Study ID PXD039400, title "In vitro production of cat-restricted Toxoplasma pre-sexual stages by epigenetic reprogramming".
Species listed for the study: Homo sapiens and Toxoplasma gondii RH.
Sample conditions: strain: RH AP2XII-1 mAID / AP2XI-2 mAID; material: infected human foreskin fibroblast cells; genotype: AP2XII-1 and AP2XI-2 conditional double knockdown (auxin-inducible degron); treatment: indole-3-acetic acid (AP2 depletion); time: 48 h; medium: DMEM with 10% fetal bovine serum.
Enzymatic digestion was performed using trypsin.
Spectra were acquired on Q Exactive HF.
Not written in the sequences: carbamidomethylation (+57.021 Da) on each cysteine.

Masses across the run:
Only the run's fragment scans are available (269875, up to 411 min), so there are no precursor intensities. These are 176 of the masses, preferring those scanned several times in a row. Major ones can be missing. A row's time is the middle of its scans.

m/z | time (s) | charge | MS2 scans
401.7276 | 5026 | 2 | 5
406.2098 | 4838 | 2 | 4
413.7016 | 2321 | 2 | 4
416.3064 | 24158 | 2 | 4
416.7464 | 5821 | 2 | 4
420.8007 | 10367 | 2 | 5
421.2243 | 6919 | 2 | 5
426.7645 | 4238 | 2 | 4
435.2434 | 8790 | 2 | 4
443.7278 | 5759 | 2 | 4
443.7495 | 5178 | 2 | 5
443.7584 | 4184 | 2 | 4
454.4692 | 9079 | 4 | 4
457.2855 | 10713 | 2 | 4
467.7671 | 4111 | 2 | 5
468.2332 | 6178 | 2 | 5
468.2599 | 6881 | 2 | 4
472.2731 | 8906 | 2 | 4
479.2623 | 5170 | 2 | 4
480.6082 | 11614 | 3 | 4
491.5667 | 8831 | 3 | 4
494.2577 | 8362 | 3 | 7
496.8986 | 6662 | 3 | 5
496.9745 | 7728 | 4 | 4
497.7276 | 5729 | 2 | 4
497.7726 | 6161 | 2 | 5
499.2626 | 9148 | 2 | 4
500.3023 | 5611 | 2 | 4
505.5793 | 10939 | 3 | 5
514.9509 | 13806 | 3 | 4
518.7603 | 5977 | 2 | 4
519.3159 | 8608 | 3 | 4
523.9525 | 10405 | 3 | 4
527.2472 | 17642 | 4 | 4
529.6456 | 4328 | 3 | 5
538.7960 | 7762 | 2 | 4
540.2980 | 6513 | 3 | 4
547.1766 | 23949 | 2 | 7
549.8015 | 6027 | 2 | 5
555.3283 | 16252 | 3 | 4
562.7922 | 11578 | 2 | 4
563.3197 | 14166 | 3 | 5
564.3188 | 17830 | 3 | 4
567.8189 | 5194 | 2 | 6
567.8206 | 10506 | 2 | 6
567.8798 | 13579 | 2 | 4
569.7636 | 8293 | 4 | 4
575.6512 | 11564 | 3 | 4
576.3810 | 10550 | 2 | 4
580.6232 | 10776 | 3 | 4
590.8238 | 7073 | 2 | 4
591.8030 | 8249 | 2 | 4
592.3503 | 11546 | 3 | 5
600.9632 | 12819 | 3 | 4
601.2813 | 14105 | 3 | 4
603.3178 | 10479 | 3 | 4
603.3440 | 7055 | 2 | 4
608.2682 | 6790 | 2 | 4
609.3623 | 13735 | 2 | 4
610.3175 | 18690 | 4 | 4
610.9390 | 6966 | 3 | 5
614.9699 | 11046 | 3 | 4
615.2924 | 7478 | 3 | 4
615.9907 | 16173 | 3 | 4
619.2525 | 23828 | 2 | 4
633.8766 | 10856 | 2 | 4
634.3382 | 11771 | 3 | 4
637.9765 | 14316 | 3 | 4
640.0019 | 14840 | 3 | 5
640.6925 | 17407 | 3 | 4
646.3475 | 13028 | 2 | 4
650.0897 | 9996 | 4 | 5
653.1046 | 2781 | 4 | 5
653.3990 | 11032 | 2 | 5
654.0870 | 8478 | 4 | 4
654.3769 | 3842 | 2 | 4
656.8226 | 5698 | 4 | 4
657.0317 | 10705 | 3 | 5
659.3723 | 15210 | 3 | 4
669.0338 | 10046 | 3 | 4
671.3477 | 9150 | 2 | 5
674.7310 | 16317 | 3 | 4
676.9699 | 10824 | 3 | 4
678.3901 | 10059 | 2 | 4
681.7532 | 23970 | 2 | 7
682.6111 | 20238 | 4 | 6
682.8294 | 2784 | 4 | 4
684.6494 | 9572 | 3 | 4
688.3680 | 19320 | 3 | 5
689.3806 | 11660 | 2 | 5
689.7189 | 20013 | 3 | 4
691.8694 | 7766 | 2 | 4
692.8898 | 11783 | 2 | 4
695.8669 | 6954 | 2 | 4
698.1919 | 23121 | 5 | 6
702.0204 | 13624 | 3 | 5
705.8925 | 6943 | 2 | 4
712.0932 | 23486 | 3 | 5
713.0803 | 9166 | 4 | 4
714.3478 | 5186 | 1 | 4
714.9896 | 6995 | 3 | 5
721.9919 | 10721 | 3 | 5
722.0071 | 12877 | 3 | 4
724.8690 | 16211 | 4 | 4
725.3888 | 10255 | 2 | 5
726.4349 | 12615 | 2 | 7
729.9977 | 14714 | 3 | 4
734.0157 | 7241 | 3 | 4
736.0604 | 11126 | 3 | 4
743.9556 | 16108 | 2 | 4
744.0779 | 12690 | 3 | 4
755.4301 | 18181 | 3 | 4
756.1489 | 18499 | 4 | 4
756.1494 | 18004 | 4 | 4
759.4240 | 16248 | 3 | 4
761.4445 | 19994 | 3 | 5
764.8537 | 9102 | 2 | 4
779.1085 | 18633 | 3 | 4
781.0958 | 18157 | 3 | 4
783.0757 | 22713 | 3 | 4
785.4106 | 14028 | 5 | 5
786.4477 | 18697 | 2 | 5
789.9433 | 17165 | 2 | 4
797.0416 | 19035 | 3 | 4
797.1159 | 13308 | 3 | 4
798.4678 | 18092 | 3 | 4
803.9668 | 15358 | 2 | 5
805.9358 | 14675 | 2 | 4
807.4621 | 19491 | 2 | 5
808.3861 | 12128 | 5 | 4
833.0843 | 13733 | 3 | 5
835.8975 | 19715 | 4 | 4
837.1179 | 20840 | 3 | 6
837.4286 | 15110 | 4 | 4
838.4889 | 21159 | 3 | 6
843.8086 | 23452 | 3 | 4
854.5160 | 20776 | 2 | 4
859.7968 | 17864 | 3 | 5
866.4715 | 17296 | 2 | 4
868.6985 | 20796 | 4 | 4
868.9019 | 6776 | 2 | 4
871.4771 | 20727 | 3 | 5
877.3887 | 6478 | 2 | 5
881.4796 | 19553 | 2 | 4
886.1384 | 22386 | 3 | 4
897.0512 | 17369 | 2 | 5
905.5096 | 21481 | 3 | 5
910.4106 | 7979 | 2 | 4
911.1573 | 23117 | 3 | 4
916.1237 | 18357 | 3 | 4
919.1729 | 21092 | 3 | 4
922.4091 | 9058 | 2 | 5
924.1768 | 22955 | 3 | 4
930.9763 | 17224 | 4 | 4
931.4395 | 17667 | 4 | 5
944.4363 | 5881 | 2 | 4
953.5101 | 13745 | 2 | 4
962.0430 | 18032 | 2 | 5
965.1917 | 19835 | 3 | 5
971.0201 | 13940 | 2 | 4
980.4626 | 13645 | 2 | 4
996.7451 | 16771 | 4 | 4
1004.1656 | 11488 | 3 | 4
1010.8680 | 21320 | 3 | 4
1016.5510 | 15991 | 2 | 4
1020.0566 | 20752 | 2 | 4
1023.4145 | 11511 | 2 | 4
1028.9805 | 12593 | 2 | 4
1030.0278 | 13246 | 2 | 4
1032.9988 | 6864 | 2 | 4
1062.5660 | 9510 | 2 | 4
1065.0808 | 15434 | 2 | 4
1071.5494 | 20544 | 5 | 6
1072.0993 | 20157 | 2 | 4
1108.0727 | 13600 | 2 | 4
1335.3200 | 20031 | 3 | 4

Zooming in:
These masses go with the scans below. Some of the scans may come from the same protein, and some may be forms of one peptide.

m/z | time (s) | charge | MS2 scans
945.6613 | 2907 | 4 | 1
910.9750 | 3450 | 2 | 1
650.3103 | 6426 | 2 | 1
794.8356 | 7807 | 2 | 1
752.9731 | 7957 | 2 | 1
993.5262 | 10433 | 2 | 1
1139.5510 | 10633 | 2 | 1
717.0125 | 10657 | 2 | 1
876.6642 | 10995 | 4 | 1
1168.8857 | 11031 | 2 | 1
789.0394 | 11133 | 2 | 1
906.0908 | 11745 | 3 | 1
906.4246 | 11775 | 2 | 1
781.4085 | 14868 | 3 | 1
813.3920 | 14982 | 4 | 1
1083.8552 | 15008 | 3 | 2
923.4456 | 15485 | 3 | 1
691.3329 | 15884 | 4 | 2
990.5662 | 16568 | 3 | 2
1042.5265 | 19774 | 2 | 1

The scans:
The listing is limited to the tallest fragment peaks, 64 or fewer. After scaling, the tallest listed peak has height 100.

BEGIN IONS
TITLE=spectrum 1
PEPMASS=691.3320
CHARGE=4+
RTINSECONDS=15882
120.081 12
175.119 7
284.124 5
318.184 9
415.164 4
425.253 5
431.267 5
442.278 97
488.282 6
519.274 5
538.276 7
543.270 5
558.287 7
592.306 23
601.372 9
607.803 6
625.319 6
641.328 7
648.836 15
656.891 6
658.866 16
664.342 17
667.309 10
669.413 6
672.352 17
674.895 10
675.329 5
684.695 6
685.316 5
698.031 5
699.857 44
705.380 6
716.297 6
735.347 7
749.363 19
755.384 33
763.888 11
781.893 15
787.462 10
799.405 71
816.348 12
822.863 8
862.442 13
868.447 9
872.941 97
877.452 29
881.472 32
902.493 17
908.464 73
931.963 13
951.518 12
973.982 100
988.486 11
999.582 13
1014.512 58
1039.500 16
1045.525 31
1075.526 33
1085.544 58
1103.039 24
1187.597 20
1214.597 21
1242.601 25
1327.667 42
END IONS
Candidates, best first:
  AAATSPDAMMAFAQALEAHYRPAGEGK (confidence 99%)
Labelled peaks:
558.287 y6
877.452 y8
1014.512 y9
1085.544 y10
543.270 y10²⁺
1214.597 y11
607.803 y11²⁺
1327.667 y12
664.342 y12²⁺
699.857 y13²⁺
763.888 y14²⁺
799.405 y15²⁺
872.941 y16²⁺
908.464 y17²⁺
973.982 y18²⁺
1039.500 y19²⁺
685.316 b8
816.348 b9
755.384 y14-NH3²⁺
667.309 b8-H2O
284.124 internal PDA
415.164 internal PDAM
120.081 imm(F)

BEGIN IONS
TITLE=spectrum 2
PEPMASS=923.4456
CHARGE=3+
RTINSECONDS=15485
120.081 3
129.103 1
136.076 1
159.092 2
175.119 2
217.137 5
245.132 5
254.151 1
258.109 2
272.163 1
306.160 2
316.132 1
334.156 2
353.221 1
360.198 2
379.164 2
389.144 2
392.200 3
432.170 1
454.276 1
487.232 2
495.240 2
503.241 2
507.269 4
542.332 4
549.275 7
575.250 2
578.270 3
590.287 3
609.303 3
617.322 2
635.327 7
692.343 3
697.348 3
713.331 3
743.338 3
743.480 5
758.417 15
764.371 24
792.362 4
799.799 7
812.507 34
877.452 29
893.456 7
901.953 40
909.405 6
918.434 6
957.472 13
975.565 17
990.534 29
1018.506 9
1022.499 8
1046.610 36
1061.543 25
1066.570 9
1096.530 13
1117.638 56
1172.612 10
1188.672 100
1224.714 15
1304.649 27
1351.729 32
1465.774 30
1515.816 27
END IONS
Candidates, best first:
  MLFWMQEPDASKDQALIEQFNAR (confidence 99%)
Labelled peaks:
175.119 y1
360.198 y3
507.269 y4
635.327 y5
764.371 y6
877.452 y7
990.534 y8
1304.649 y11
901.953 y16²⁺
245.132 b2
392.200 b3
578.270 b4
1172.612 y10-NH3
893.456 y16-NH3²⁺
957.472 y17-H2O²⁺
217.137 a2
120.081 imm(F)
159.092 imm(W)

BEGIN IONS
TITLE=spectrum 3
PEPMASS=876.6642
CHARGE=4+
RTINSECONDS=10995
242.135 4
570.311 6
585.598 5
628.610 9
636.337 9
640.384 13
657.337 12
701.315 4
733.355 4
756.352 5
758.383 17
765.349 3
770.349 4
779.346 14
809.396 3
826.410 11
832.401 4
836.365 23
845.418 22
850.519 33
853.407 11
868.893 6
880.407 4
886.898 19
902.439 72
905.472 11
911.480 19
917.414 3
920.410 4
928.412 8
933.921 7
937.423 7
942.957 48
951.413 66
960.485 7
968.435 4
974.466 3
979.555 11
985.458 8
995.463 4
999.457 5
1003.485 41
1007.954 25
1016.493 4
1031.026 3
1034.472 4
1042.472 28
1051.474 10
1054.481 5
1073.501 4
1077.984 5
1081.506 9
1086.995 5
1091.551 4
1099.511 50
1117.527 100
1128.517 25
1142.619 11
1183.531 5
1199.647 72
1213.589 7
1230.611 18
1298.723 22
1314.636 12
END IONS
Candidates, best first:
  AAAETSEKEHECTLNTELSATLNTGSTSFTFR (confidence 99%)
Labelled peaks:
657.337 y5
758.383 y6
845.418 y7
902.439 y8
1003.485 y9
1117.527 y10
1230.611 y11
917.414 b9
1054.481 b10
1183.531 b11
779.346 b14²⁺
836.365 b15²⁺
886.898 b16²⁺
951.413 b17²⁺
1007.954 b18²⁺
1051.474 b19²⁺
701.315 b19³⁺
1086.995 b20²⁺
1099.511 y10-H2O
1213.589 y11-NH3
1314.636 y12-NH3
770.349 b14-H2O²⁺
1042.472 b19-H2O²⁺
1077.984 b20-H2O²⁺
1128.517 b21-H2O²⁺

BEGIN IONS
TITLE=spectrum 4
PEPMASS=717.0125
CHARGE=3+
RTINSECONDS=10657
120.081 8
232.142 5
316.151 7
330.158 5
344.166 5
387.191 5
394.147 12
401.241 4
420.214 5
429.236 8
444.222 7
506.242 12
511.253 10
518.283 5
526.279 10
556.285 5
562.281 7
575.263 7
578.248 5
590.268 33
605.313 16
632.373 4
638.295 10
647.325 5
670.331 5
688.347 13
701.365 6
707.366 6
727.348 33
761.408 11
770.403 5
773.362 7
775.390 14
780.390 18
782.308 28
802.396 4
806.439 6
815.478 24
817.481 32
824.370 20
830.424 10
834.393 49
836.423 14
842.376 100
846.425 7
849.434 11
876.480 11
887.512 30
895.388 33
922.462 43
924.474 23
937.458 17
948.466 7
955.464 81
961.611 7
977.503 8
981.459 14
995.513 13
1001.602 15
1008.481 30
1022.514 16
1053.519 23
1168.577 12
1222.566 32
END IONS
Candidates, best first:
  VTDYRITDFGEFMRENR (confidence 50%)
Labelled peaks:
981.459 y7
316.151 b3
849.434 b7
556.285 b9²⁺
1168.577 b10
344.166 y5-H2O²⁺
834.393 y6-H2O
120.081 imm(F)

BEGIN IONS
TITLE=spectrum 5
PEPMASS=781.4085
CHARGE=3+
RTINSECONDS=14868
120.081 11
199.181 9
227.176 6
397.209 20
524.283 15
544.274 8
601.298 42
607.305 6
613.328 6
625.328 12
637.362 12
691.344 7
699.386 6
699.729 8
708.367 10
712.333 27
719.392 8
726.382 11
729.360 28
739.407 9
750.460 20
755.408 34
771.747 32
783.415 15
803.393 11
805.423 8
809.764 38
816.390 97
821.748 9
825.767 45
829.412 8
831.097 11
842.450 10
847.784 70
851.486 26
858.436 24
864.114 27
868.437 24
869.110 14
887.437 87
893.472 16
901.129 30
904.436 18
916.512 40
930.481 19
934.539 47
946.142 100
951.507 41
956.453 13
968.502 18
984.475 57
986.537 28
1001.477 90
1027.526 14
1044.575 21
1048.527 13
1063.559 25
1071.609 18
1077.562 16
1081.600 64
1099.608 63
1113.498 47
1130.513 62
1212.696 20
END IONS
Candidates, best first:
  IITTAHLTTFLENASQGFSYK (confidence 99%)
Labelled peaks:
397.209 y3
544.274 y4
601.298 y5
729.360 y6
816.390 y7
887.437 y8
1001.477 y9
1130.513 y10
227.176 b2
637.362 b6
750.460 b7
851.486 b8
1099.608 b10
1212.696 b11
712.333 y6-NH3
1113.498 y10-NH3
934.539 b9-H2O
1081.600 b10-H2O
719.392 b13-H2O²⁺
755.408 b14-NH3²⁺
199.181 a2
120.081 imm(F)

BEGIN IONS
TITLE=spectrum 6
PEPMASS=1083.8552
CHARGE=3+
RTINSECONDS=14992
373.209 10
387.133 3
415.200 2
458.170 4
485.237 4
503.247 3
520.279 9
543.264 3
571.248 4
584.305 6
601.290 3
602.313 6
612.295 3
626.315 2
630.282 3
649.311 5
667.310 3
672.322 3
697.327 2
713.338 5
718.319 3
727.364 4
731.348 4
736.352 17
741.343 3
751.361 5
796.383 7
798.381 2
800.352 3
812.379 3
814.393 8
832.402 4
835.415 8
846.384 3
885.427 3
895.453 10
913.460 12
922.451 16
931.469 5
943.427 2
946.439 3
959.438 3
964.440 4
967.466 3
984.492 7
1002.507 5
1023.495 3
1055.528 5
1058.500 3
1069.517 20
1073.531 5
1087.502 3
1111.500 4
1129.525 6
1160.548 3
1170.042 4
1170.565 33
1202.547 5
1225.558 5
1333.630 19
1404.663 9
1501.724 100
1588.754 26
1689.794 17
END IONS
Candidates, best first:
  SVTSQVETVAAEASAETSPAYTFSVSEFPEK (confidence 99%)
Labelled peaks:
373.209 y3
520.279 y4
649.311 y5
736.352 y6
835.415 y7
922.451 y8
1069.517 y9
1170.565 y10
1333.630 y11
667.310 y11²⁺
1404.663 y12
1501.724 y13
751.361 y13²⁺
1588.754 y14
1689.794 y15
503.247 b5
602.313 b6
731.348 b7
832.402 b8
931.469 b9
1002.507 b10
1073.531 b11
485.237 b5-H2O
584.305 b6-H2O
713.338 b7-H2O
814.393 b8-H2O
913.460 b9-H2O
984.492 b10-H2O
1055.528 b11-H2O

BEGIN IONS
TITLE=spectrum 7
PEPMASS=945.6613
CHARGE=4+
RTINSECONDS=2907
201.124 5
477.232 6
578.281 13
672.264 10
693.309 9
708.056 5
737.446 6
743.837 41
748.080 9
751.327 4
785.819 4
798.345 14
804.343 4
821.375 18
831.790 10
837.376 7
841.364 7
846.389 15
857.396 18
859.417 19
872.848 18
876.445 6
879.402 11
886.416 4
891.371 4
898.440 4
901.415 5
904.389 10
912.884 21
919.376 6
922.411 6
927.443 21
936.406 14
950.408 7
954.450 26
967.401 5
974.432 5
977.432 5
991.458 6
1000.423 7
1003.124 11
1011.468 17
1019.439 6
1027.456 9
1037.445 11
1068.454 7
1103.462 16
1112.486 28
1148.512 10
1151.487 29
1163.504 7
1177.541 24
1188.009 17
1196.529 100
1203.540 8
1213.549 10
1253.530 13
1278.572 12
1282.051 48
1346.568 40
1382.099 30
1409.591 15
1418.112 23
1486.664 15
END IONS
Candidates, best first:
  EVMSNEAANAAEGNPAGEEKKENEENSEQDTSGGEK (confidence 90%)
Labelled peaks:
477.232 y5
578.281 y6
693.309 y7
821.375 y8
950.408 y9
1037.445 y10
1151.487 y11
1409.591 y13
1019.439 y18²⁺
1112.486 y20²⁺
1196.529 y22²⁺
1282.051 y24²⁺
1346.568 y25²⁺
1382.099 y26²⁺
804.343 y8-NH3
1103.462 y20-H2O²⁺
1188.009 y22-NH3²⁺
672.264 b6-H2O
201.124 a2

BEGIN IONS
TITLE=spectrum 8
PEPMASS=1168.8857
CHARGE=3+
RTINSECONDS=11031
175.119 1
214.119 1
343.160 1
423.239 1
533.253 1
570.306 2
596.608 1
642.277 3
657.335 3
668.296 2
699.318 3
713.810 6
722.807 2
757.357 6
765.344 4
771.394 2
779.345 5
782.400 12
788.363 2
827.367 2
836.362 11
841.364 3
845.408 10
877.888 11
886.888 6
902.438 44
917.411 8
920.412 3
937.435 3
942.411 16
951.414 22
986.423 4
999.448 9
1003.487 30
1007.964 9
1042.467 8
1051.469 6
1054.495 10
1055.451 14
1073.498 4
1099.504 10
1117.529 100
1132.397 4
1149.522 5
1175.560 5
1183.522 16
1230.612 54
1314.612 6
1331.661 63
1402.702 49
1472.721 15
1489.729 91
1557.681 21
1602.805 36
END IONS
Candidates, best first:
  AAAETSEKEHECTLNTELSATLNTGSTSFTFR via the M+1 peak (confidence 99%)
Labelled peaks:
175.119 y1
423.239 y3
570.306 y4
657.335 y5
845.408 y7
902.438 y8
1003.487 y9
1117.529 y10
1230.612 y11
1331.661 y12
1402.702 y13
1489.729 y14
1602.805 y15
214.119 b3
343.160 b4
917.411 b9
1054.495 b10
1183.522 b11
722.807 b13²⁺
1557.681 b14
779.345 b14²⁺
836.362 b15²⁺
886.888 b16²⁺
951.414 b17²⁺
1007.964 b18²⁺
1051.469 b19²⁺
1099.504 y10-H2O
1314.612 y12-NH3
1472.721 y14-NH3
642.277 b7-H2O
713.810 b13-H2O²⁺
827.367 b15-H2O²⁺
877.888 b16-H2O²⁺
942.411 b17-H2O²⁺
999.448 b18-NH3²⁺
1042.467 b19-H2O²⁺

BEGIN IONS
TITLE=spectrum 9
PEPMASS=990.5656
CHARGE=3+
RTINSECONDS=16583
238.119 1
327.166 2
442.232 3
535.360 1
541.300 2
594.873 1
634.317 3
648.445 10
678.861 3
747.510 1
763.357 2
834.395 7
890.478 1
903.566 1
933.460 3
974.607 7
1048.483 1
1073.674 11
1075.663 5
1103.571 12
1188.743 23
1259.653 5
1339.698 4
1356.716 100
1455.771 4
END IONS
Candidates, best first:
  DALAAVPKPVLLPSAAVPGVIGVAESEAATR (confidence 90%)
Labelled peaks:
634.317 y6
763.357 y7
834.395 y8
933.460 y9
1103.571 y11
1259.653 y13
1356.716 y14
678.861 y14²⁺
1455.771 y15
442.232 b5
541.300 b6
1075.663 b11
1188.743 b12
594.873 b12²⁺
1339.698 y14-NH3
327.166 internal PSAA
535.360 internal PKPVL
648.445 internal PKPVLL

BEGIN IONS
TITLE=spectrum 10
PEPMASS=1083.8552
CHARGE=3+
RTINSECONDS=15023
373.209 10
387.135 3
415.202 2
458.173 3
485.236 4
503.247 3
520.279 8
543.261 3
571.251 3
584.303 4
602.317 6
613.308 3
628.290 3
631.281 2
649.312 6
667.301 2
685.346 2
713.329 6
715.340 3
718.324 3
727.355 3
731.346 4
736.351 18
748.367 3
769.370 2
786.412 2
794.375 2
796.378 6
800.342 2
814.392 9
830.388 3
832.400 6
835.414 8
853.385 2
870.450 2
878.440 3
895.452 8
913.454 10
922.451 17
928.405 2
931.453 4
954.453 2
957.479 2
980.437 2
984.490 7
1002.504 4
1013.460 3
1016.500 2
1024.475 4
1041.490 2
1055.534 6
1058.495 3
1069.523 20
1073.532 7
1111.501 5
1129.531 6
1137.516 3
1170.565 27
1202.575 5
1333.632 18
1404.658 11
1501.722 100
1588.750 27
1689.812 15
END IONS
Same precursor as scan 6. The peaks in common include that scan's y8, y9, y10, y11, y12, y13, y14 and y15.
Candidates, best first:
  SVTSQVETVAAEASAETSPAYTFSVSEFPEK (confidence 99%)
Labelled peaks:
373.209 y3
520.279 y4
649.312 y5
736.351 y6
835.414 y7
922.451 y8
1069.523 y9
1170.565 y10
1333.632 y11
1404.658 y12
1501.722 y13
1588.750 y14
1689.812 y15
1024.475 y19²⁺
503.247 b5
602.317 b6
731.346 b7
832.400 b8
1002.504 b10
1073.532 b11
1202.575 b12
980.437 y18-NH3²⁺
485.236 b5-H2O
584.303 b6-H2O
814.392 b8-H2O
913.454 b9-H2O
984.490 b10-H2O
1055.534 b11-H2O

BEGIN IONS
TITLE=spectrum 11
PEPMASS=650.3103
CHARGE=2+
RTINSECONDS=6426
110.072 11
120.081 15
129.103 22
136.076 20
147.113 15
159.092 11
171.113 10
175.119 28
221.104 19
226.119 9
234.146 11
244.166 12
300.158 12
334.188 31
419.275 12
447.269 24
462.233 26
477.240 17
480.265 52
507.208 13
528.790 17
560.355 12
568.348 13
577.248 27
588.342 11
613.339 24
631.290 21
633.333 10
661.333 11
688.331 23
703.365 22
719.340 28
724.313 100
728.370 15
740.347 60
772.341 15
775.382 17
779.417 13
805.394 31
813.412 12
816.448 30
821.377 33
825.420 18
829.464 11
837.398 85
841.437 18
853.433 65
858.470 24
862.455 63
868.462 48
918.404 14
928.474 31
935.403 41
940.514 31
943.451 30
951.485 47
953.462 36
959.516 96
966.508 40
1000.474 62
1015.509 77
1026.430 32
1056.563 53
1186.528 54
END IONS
Candidates, best first:
  LGEYLFDDAEK (confidence 99%)
Labelled peaks:
147.113 y1
577.248 y5
724.313 y6
837.398 y7
1000.474 y8
1186.528 y10
171.113 b2
300.158 b3
129.103 y1-H2O
120.081 imm(F)
136.076 imm(Y)

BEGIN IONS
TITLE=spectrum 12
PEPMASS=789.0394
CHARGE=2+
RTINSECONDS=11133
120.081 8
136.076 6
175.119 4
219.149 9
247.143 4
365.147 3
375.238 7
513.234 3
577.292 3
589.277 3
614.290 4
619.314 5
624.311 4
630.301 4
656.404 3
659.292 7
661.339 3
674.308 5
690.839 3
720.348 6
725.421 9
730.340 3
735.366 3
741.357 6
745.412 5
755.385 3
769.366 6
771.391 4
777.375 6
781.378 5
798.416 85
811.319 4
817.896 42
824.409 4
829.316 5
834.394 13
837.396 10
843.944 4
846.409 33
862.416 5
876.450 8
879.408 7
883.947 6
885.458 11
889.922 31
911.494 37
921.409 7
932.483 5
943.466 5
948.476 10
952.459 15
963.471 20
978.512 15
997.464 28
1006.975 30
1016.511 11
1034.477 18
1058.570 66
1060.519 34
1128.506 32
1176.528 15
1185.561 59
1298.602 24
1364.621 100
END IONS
Candidates, best first: none found

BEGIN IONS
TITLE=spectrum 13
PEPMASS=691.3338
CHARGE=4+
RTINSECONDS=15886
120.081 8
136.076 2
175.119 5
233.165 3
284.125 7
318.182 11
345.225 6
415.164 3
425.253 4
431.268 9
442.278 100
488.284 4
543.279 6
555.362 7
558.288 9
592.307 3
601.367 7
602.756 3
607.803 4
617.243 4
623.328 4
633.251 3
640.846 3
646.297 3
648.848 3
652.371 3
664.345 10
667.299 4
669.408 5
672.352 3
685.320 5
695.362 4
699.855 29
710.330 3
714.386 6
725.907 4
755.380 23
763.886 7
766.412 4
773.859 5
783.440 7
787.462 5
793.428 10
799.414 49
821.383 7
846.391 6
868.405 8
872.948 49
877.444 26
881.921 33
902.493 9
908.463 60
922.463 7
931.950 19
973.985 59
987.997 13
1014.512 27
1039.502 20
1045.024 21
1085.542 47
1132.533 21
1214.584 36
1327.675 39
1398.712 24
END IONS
Same precursor as scan 1 and at about the same time. Recurring here: that scan's y12²⁺, y13²⁺, y14²⁺, y15²⁺, y16²⁺, y17²⁺, y18²⁺ and y19²⁺.
Candidates, best first:
  AAATSPDAMMAFAQALEAHYRPAGEGK (confidence 99%)
Labelled peaks:
558.288 y6
714.386 y7
877.444 y8
1014.512 y9
1085.542 y10
543.279 y10²⁺
1214.584 y11
607.803 y11²⁺
1327.675 y12
664.345 y12²⁺
1398.712 y13
699.855 y13²⁺
763.886 y14²⁺
799.414 y15²⁺
872.948 y16²⁺
908.463 y17²⁺
973.985 y18²⁺
1039.502 y19²⁺
1132.533 y21²⁺
685.320 b8
755.380 y14-NH3²⁺
667.299 b8-H2O
284.125 internal PDA
415.164 internal PDAM
617.243 internal PDAMMA
120.081 imm(F)
136.076 imm(Y)

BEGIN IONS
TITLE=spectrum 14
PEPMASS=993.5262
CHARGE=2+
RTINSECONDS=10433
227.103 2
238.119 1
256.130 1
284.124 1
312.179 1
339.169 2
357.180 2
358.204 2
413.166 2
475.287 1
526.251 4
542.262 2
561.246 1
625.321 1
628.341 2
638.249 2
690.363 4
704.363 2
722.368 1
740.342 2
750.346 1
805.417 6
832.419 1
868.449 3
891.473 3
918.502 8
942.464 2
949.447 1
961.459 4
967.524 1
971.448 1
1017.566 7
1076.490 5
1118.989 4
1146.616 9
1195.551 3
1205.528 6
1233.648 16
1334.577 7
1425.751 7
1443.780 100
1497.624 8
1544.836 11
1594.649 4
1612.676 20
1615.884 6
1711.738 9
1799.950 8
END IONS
Candidates, best first:
  GQPSATPLSEVLNSQTLSR via the M+1 peak (confidence 99%)
Labelled peaks:
805.417 y7
918.502 y8
1017.566 y9
1146.616 y10
1233.648 y11
1443.780 y13
1544.836 y14
1615.884 y15
1799.950 y17
542.262 b6
358.204 y3-NH3
1425.751 y13-H2O
891.473 y17-H2O²⁺
238.119 internal PSA-H2O
256.130 internal PSA
357.180 internal PSAT

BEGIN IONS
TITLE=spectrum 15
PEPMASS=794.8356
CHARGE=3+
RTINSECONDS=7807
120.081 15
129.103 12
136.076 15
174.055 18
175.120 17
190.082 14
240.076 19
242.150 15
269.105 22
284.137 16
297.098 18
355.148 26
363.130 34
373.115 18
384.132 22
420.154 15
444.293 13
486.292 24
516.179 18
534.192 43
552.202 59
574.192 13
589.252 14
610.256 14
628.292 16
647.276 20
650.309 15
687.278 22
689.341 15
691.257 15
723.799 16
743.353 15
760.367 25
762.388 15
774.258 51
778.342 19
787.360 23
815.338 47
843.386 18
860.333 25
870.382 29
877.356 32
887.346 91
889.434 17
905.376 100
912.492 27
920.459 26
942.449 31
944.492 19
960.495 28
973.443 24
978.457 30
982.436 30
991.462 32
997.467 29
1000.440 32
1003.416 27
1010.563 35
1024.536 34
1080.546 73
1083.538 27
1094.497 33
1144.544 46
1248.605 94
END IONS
Candidates, best first: no confident match

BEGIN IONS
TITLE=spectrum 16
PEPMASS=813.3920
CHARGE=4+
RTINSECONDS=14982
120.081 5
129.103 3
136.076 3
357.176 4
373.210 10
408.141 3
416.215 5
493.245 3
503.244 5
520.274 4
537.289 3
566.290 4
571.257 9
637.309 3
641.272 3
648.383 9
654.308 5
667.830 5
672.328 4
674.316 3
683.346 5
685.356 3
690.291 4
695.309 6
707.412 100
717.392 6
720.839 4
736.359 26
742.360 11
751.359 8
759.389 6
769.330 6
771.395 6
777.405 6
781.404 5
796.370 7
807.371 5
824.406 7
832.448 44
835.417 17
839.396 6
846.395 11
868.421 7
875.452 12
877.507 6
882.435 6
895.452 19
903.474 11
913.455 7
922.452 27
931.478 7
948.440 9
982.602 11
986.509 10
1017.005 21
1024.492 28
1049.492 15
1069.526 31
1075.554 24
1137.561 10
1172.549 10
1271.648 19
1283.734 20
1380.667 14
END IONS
Candidates, best first:
  SVTSQVETVAAEASAETSPAYTFSVSEFPEK via the M+1 peak (confidence 90%)
Labelled peaks:
373.210 y3
520.274 y4
736.359 y6
835.417 y7
922.452 y8
1069.526 y9
751.359 y13²⁺
1024.492 y19²⁺
503.244 b5
931.478 b9
129.103 y1-H2O
742.360 y13-H2O²⁺
357.176 b4-H2O
913.455 b9-H2O
416.215 internal VTSQ
120.081 imm(F)
136.076 imm(Y)

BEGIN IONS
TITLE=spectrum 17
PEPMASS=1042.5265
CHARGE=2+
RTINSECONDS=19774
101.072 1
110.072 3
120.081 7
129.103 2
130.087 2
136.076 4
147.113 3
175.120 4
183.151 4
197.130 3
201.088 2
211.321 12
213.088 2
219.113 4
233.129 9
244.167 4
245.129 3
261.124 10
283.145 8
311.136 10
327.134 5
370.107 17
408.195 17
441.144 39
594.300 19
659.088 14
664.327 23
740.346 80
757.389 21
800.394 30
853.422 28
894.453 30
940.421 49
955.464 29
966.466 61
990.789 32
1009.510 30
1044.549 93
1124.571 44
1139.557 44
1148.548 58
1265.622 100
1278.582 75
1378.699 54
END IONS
Candidates, best first: unassigned

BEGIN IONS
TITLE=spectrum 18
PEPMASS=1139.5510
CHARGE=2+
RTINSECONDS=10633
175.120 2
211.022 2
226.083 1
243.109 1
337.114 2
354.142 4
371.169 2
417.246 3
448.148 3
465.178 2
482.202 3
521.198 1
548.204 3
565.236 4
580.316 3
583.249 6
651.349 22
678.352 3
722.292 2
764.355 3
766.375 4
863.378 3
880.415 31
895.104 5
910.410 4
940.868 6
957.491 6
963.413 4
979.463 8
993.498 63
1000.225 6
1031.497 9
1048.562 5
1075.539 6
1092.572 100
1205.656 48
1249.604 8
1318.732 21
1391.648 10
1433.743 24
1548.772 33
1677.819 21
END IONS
Candidates, best first:
  ENQQTEDDLIVINDAYLER (confidence 99%)
Labelled peaks:
175.120 y1
417.246 y3
580.316 y4
651.349 y5
766.375 y6
880.415 y7
993.498 y8
1092.572 y9
1205.656 y10
1318.732 y11
1433.743 y12
1548.772 y13
1677.819 y14
863.378 y7-NH3
1075.539 y9-NH3
226.083 b2-H2O
354.142 b3-H2O
482.202 b4-H2O
583.249 b5-H2O
243.109 internal NQ
371.169 internal NQQ

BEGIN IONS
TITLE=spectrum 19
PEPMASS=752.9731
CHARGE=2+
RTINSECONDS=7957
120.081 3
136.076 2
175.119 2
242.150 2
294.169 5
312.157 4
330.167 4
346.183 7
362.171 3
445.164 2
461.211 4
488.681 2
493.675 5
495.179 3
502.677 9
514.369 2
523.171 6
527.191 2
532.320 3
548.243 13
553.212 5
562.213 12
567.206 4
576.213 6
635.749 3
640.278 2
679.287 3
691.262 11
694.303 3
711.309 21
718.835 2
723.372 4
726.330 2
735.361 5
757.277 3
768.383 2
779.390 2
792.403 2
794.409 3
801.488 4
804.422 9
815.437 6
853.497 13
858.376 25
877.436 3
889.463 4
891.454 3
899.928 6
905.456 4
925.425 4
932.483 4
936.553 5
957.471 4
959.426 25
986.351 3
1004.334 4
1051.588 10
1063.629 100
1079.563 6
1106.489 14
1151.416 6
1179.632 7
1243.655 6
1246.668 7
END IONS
Candidates, best first: unassigned

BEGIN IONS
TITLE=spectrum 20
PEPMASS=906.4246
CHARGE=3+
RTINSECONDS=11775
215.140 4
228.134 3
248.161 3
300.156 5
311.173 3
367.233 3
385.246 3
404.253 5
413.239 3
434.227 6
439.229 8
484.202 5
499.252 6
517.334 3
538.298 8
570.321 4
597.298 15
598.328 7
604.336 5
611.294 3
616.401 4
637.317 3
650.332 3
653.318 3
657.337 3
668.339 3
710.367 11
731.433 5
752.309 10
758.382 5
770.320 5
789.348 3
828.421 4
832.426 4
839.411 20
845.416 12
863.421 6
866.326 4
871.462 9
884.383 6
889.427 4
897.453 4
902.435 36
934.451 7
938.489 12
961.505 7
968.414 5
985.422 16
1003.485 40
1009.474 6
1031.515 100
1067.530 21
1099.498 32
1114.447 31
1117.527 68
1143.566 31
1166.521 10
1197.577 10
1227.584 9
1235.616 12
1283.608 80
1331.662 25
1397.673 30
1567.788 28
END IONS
Candidates, best first:
  EHECTLNTELSATLNTGSTSFTFR via the M+1 peak (confidence 90%)
Labelled peaks:
657.337 y5
758.382 y6
845.416 y7
902.435 y8
1003.485 y9
1117.527 y10
1331.662 y12
770.320 b6
1114.447 b9
752.309 b6-H2O
484.202 b8-H2O²⁺

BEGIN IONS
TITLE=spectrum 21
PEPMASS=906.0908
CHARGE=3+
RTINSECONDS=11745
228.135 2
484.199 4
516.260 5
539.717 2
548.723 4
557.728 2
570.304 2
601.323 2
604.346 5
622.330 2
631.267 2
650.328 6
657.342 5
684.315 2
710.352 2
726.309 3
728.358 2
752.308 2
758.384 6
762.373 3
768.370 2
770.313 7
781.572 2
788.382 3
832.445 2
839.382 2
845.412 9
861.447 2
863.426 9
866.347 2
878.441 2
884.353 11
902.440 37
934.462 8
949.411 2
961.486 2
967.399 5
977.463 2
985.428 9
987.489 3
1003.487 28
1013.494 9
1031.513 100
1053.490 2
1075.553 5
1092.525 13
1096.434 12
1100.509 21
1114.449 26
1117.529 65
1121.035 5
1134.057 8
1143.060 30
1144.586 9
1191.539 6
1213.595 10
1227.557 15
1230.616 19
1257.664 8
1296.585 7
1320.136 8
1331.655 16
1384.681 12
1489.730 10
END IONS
Compared with scan 3, this peptide measures about 787.38 Da lighter. The peaks in common include scan 3's y5, y6, y7, y8, y9, y10 and y11. Shifted by that mass, divided by the ion's charge: scan 3's b17²⁺ to 557.728 (b9²⁺ here).
Candidates, best first:
  EHECTLNTELSATLNTGSTSFTFR (confidence 99%)
Labelled peaks:
570.304 y4
657.342 y5
758.384 y6
845.412 y7
902.440 y8
1003.487 y9
1117.529 y10
1230.616 y11
1331.655 y12
1489.730 y14
770.313 b6
884.353 b7
1114.449 b9
557.728 b9²⁺
1100.509 y10-NH3
1213.595 y11-NH3
1384.681 y13-H2O
752.308 b6-H2O
866.347 b7-H2O
967.399 b8-H2O
484.199 b8-H2O²⁺
1096.434 b9-H2O
548.723 b9-H2O²⁺
228.135 internal LN

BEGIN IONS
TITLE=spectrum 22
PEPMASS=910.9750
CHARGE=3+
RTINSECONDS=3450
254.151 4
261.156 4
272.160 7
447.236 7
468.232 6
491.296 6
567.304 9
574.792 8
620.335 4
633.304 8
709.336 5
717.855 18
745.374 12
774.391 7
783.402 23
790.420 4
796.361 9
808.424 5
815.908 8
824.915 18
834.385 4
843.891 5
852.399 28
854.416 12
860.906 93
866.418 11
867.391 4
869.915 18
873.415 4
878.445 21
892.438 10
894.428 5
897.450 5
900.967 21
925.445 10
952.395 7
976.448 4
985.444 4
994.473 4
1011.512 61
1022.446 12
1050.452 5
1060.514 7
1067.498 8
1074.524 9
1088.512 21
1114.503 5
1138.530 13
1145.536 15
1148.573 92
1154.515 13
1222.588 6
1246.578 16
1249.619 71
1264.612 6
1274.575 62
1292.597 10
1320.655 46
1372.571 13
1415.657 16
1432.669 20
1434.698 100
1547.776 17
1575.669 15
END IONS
Candidates, best first: no reliable match

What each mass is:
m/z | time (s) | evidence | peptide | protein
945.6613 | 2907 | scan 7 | EVMSNEAANAAEGNPAGEEKKENEENSEQDTSGGEK | Putative adhesion regulating molecule region protein (A0A7J6JZ44)
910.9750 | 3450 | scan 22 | unknown | -
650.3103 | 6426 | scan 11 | LGEYLFDDAEK | Chitinase class I, putative (B9PY66)
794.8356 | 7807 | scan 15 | unknown | -
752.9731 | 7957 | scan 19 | unknown | -
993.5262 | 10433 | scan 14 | GQPSATPLSEVLNSQTLSR via the M+1 peak | Putative adhesion regulating molecule region protein (A0A7J6JZ44)
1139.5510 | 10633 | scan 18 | ENQQTEDDLIVINDAYLER | Putative adhesion regulating molecule region protein (A0A7J6JZ44)
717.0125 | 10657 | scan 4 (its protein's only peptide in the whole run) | VTDYRITDFGEFMRENR (uncertain) | INTS13, if the peptide is right (rests on one peptide)
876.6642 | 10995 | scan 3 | AAAETSEKEHECTLNTELSATLNTGSTSFTFR | SAG-related sequence SRS48K (V4ZFX7)
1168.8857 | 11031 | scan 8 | AAAETSEKEHECTLNTELSATLNTGSTSFTFR via the M+1 peak | SAG-related sequence SRS48K (V4ZFX7)
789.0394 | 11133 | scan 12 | unknown | -
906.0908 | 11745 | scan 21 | EHECTLNTELSATLNTGSTSFTFR | SAG-related sequence SRS48K (V4ZFX7)
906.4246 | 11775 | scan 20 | EHECTLNTELSATLNTGSTSFTFR via the M+1 peak | SAG-related sequence SRS48K (V4ZFX7)
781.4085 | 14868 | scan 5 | IITTAHLTTFLENASQGFSYK | Chitinase class I, putative (B9PY66)
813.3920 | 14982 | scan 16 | SVTSQVETVAAEASAETSPAYTFSVSEFPEK via the M+1 peak | SAG-related sequence SRS48K (V4ZFX7)
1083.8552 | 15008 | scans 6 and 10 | SVTSQVETVAAEASAETSPAYTFSVSEFPEK | SAG-related sequence SRS48K (V4ZFX7)
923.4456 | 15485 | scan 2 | MLFWMQEPDASKDQALIEQFNAR | Putative adhesion regulating molecule region protein (A0A7J6JZ44)
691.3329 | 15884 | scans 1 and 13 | AAATSPDAMMAFAQALEAHYRPAGEGK | Putative adhesion regulating molecule region protein (A0A7J6JZ44)
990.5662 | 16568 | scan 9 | DALAAVPKPVLLPSAAVPGVIGVAESEAATR | Chitinase class I, putative (B9PY66)
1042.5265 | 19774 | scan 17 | unknown | -

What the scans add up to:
- Scans 1, 2, 7, 13, 14 and 18: 5 peptides of Putative adhesion regulating molecule region protein (TGRH88_043910, A0A7J6JZ44, Toxoplasma gondii). These scans cover residues 133-151, 172-194, 249-267 and 331-393 of its 396 residues.
- Scans 3, 6, 8, 10, 16, 20 and 21: 3 peptides of SAG-related sequence SRS48K (TGVEG_207010, V4ZFX7, Toxoplasma gondii). These scans cover residues 192-223 and 264-294 of its 365 residues.
- Scans 5, 9 and 11: 3 peptides of Chitinase class I, putative (BN1205_014020, B9PY66, Toxoplasma gondii). These scans cover residues 90-110, 217-227 and 326-356 of its 714 residues.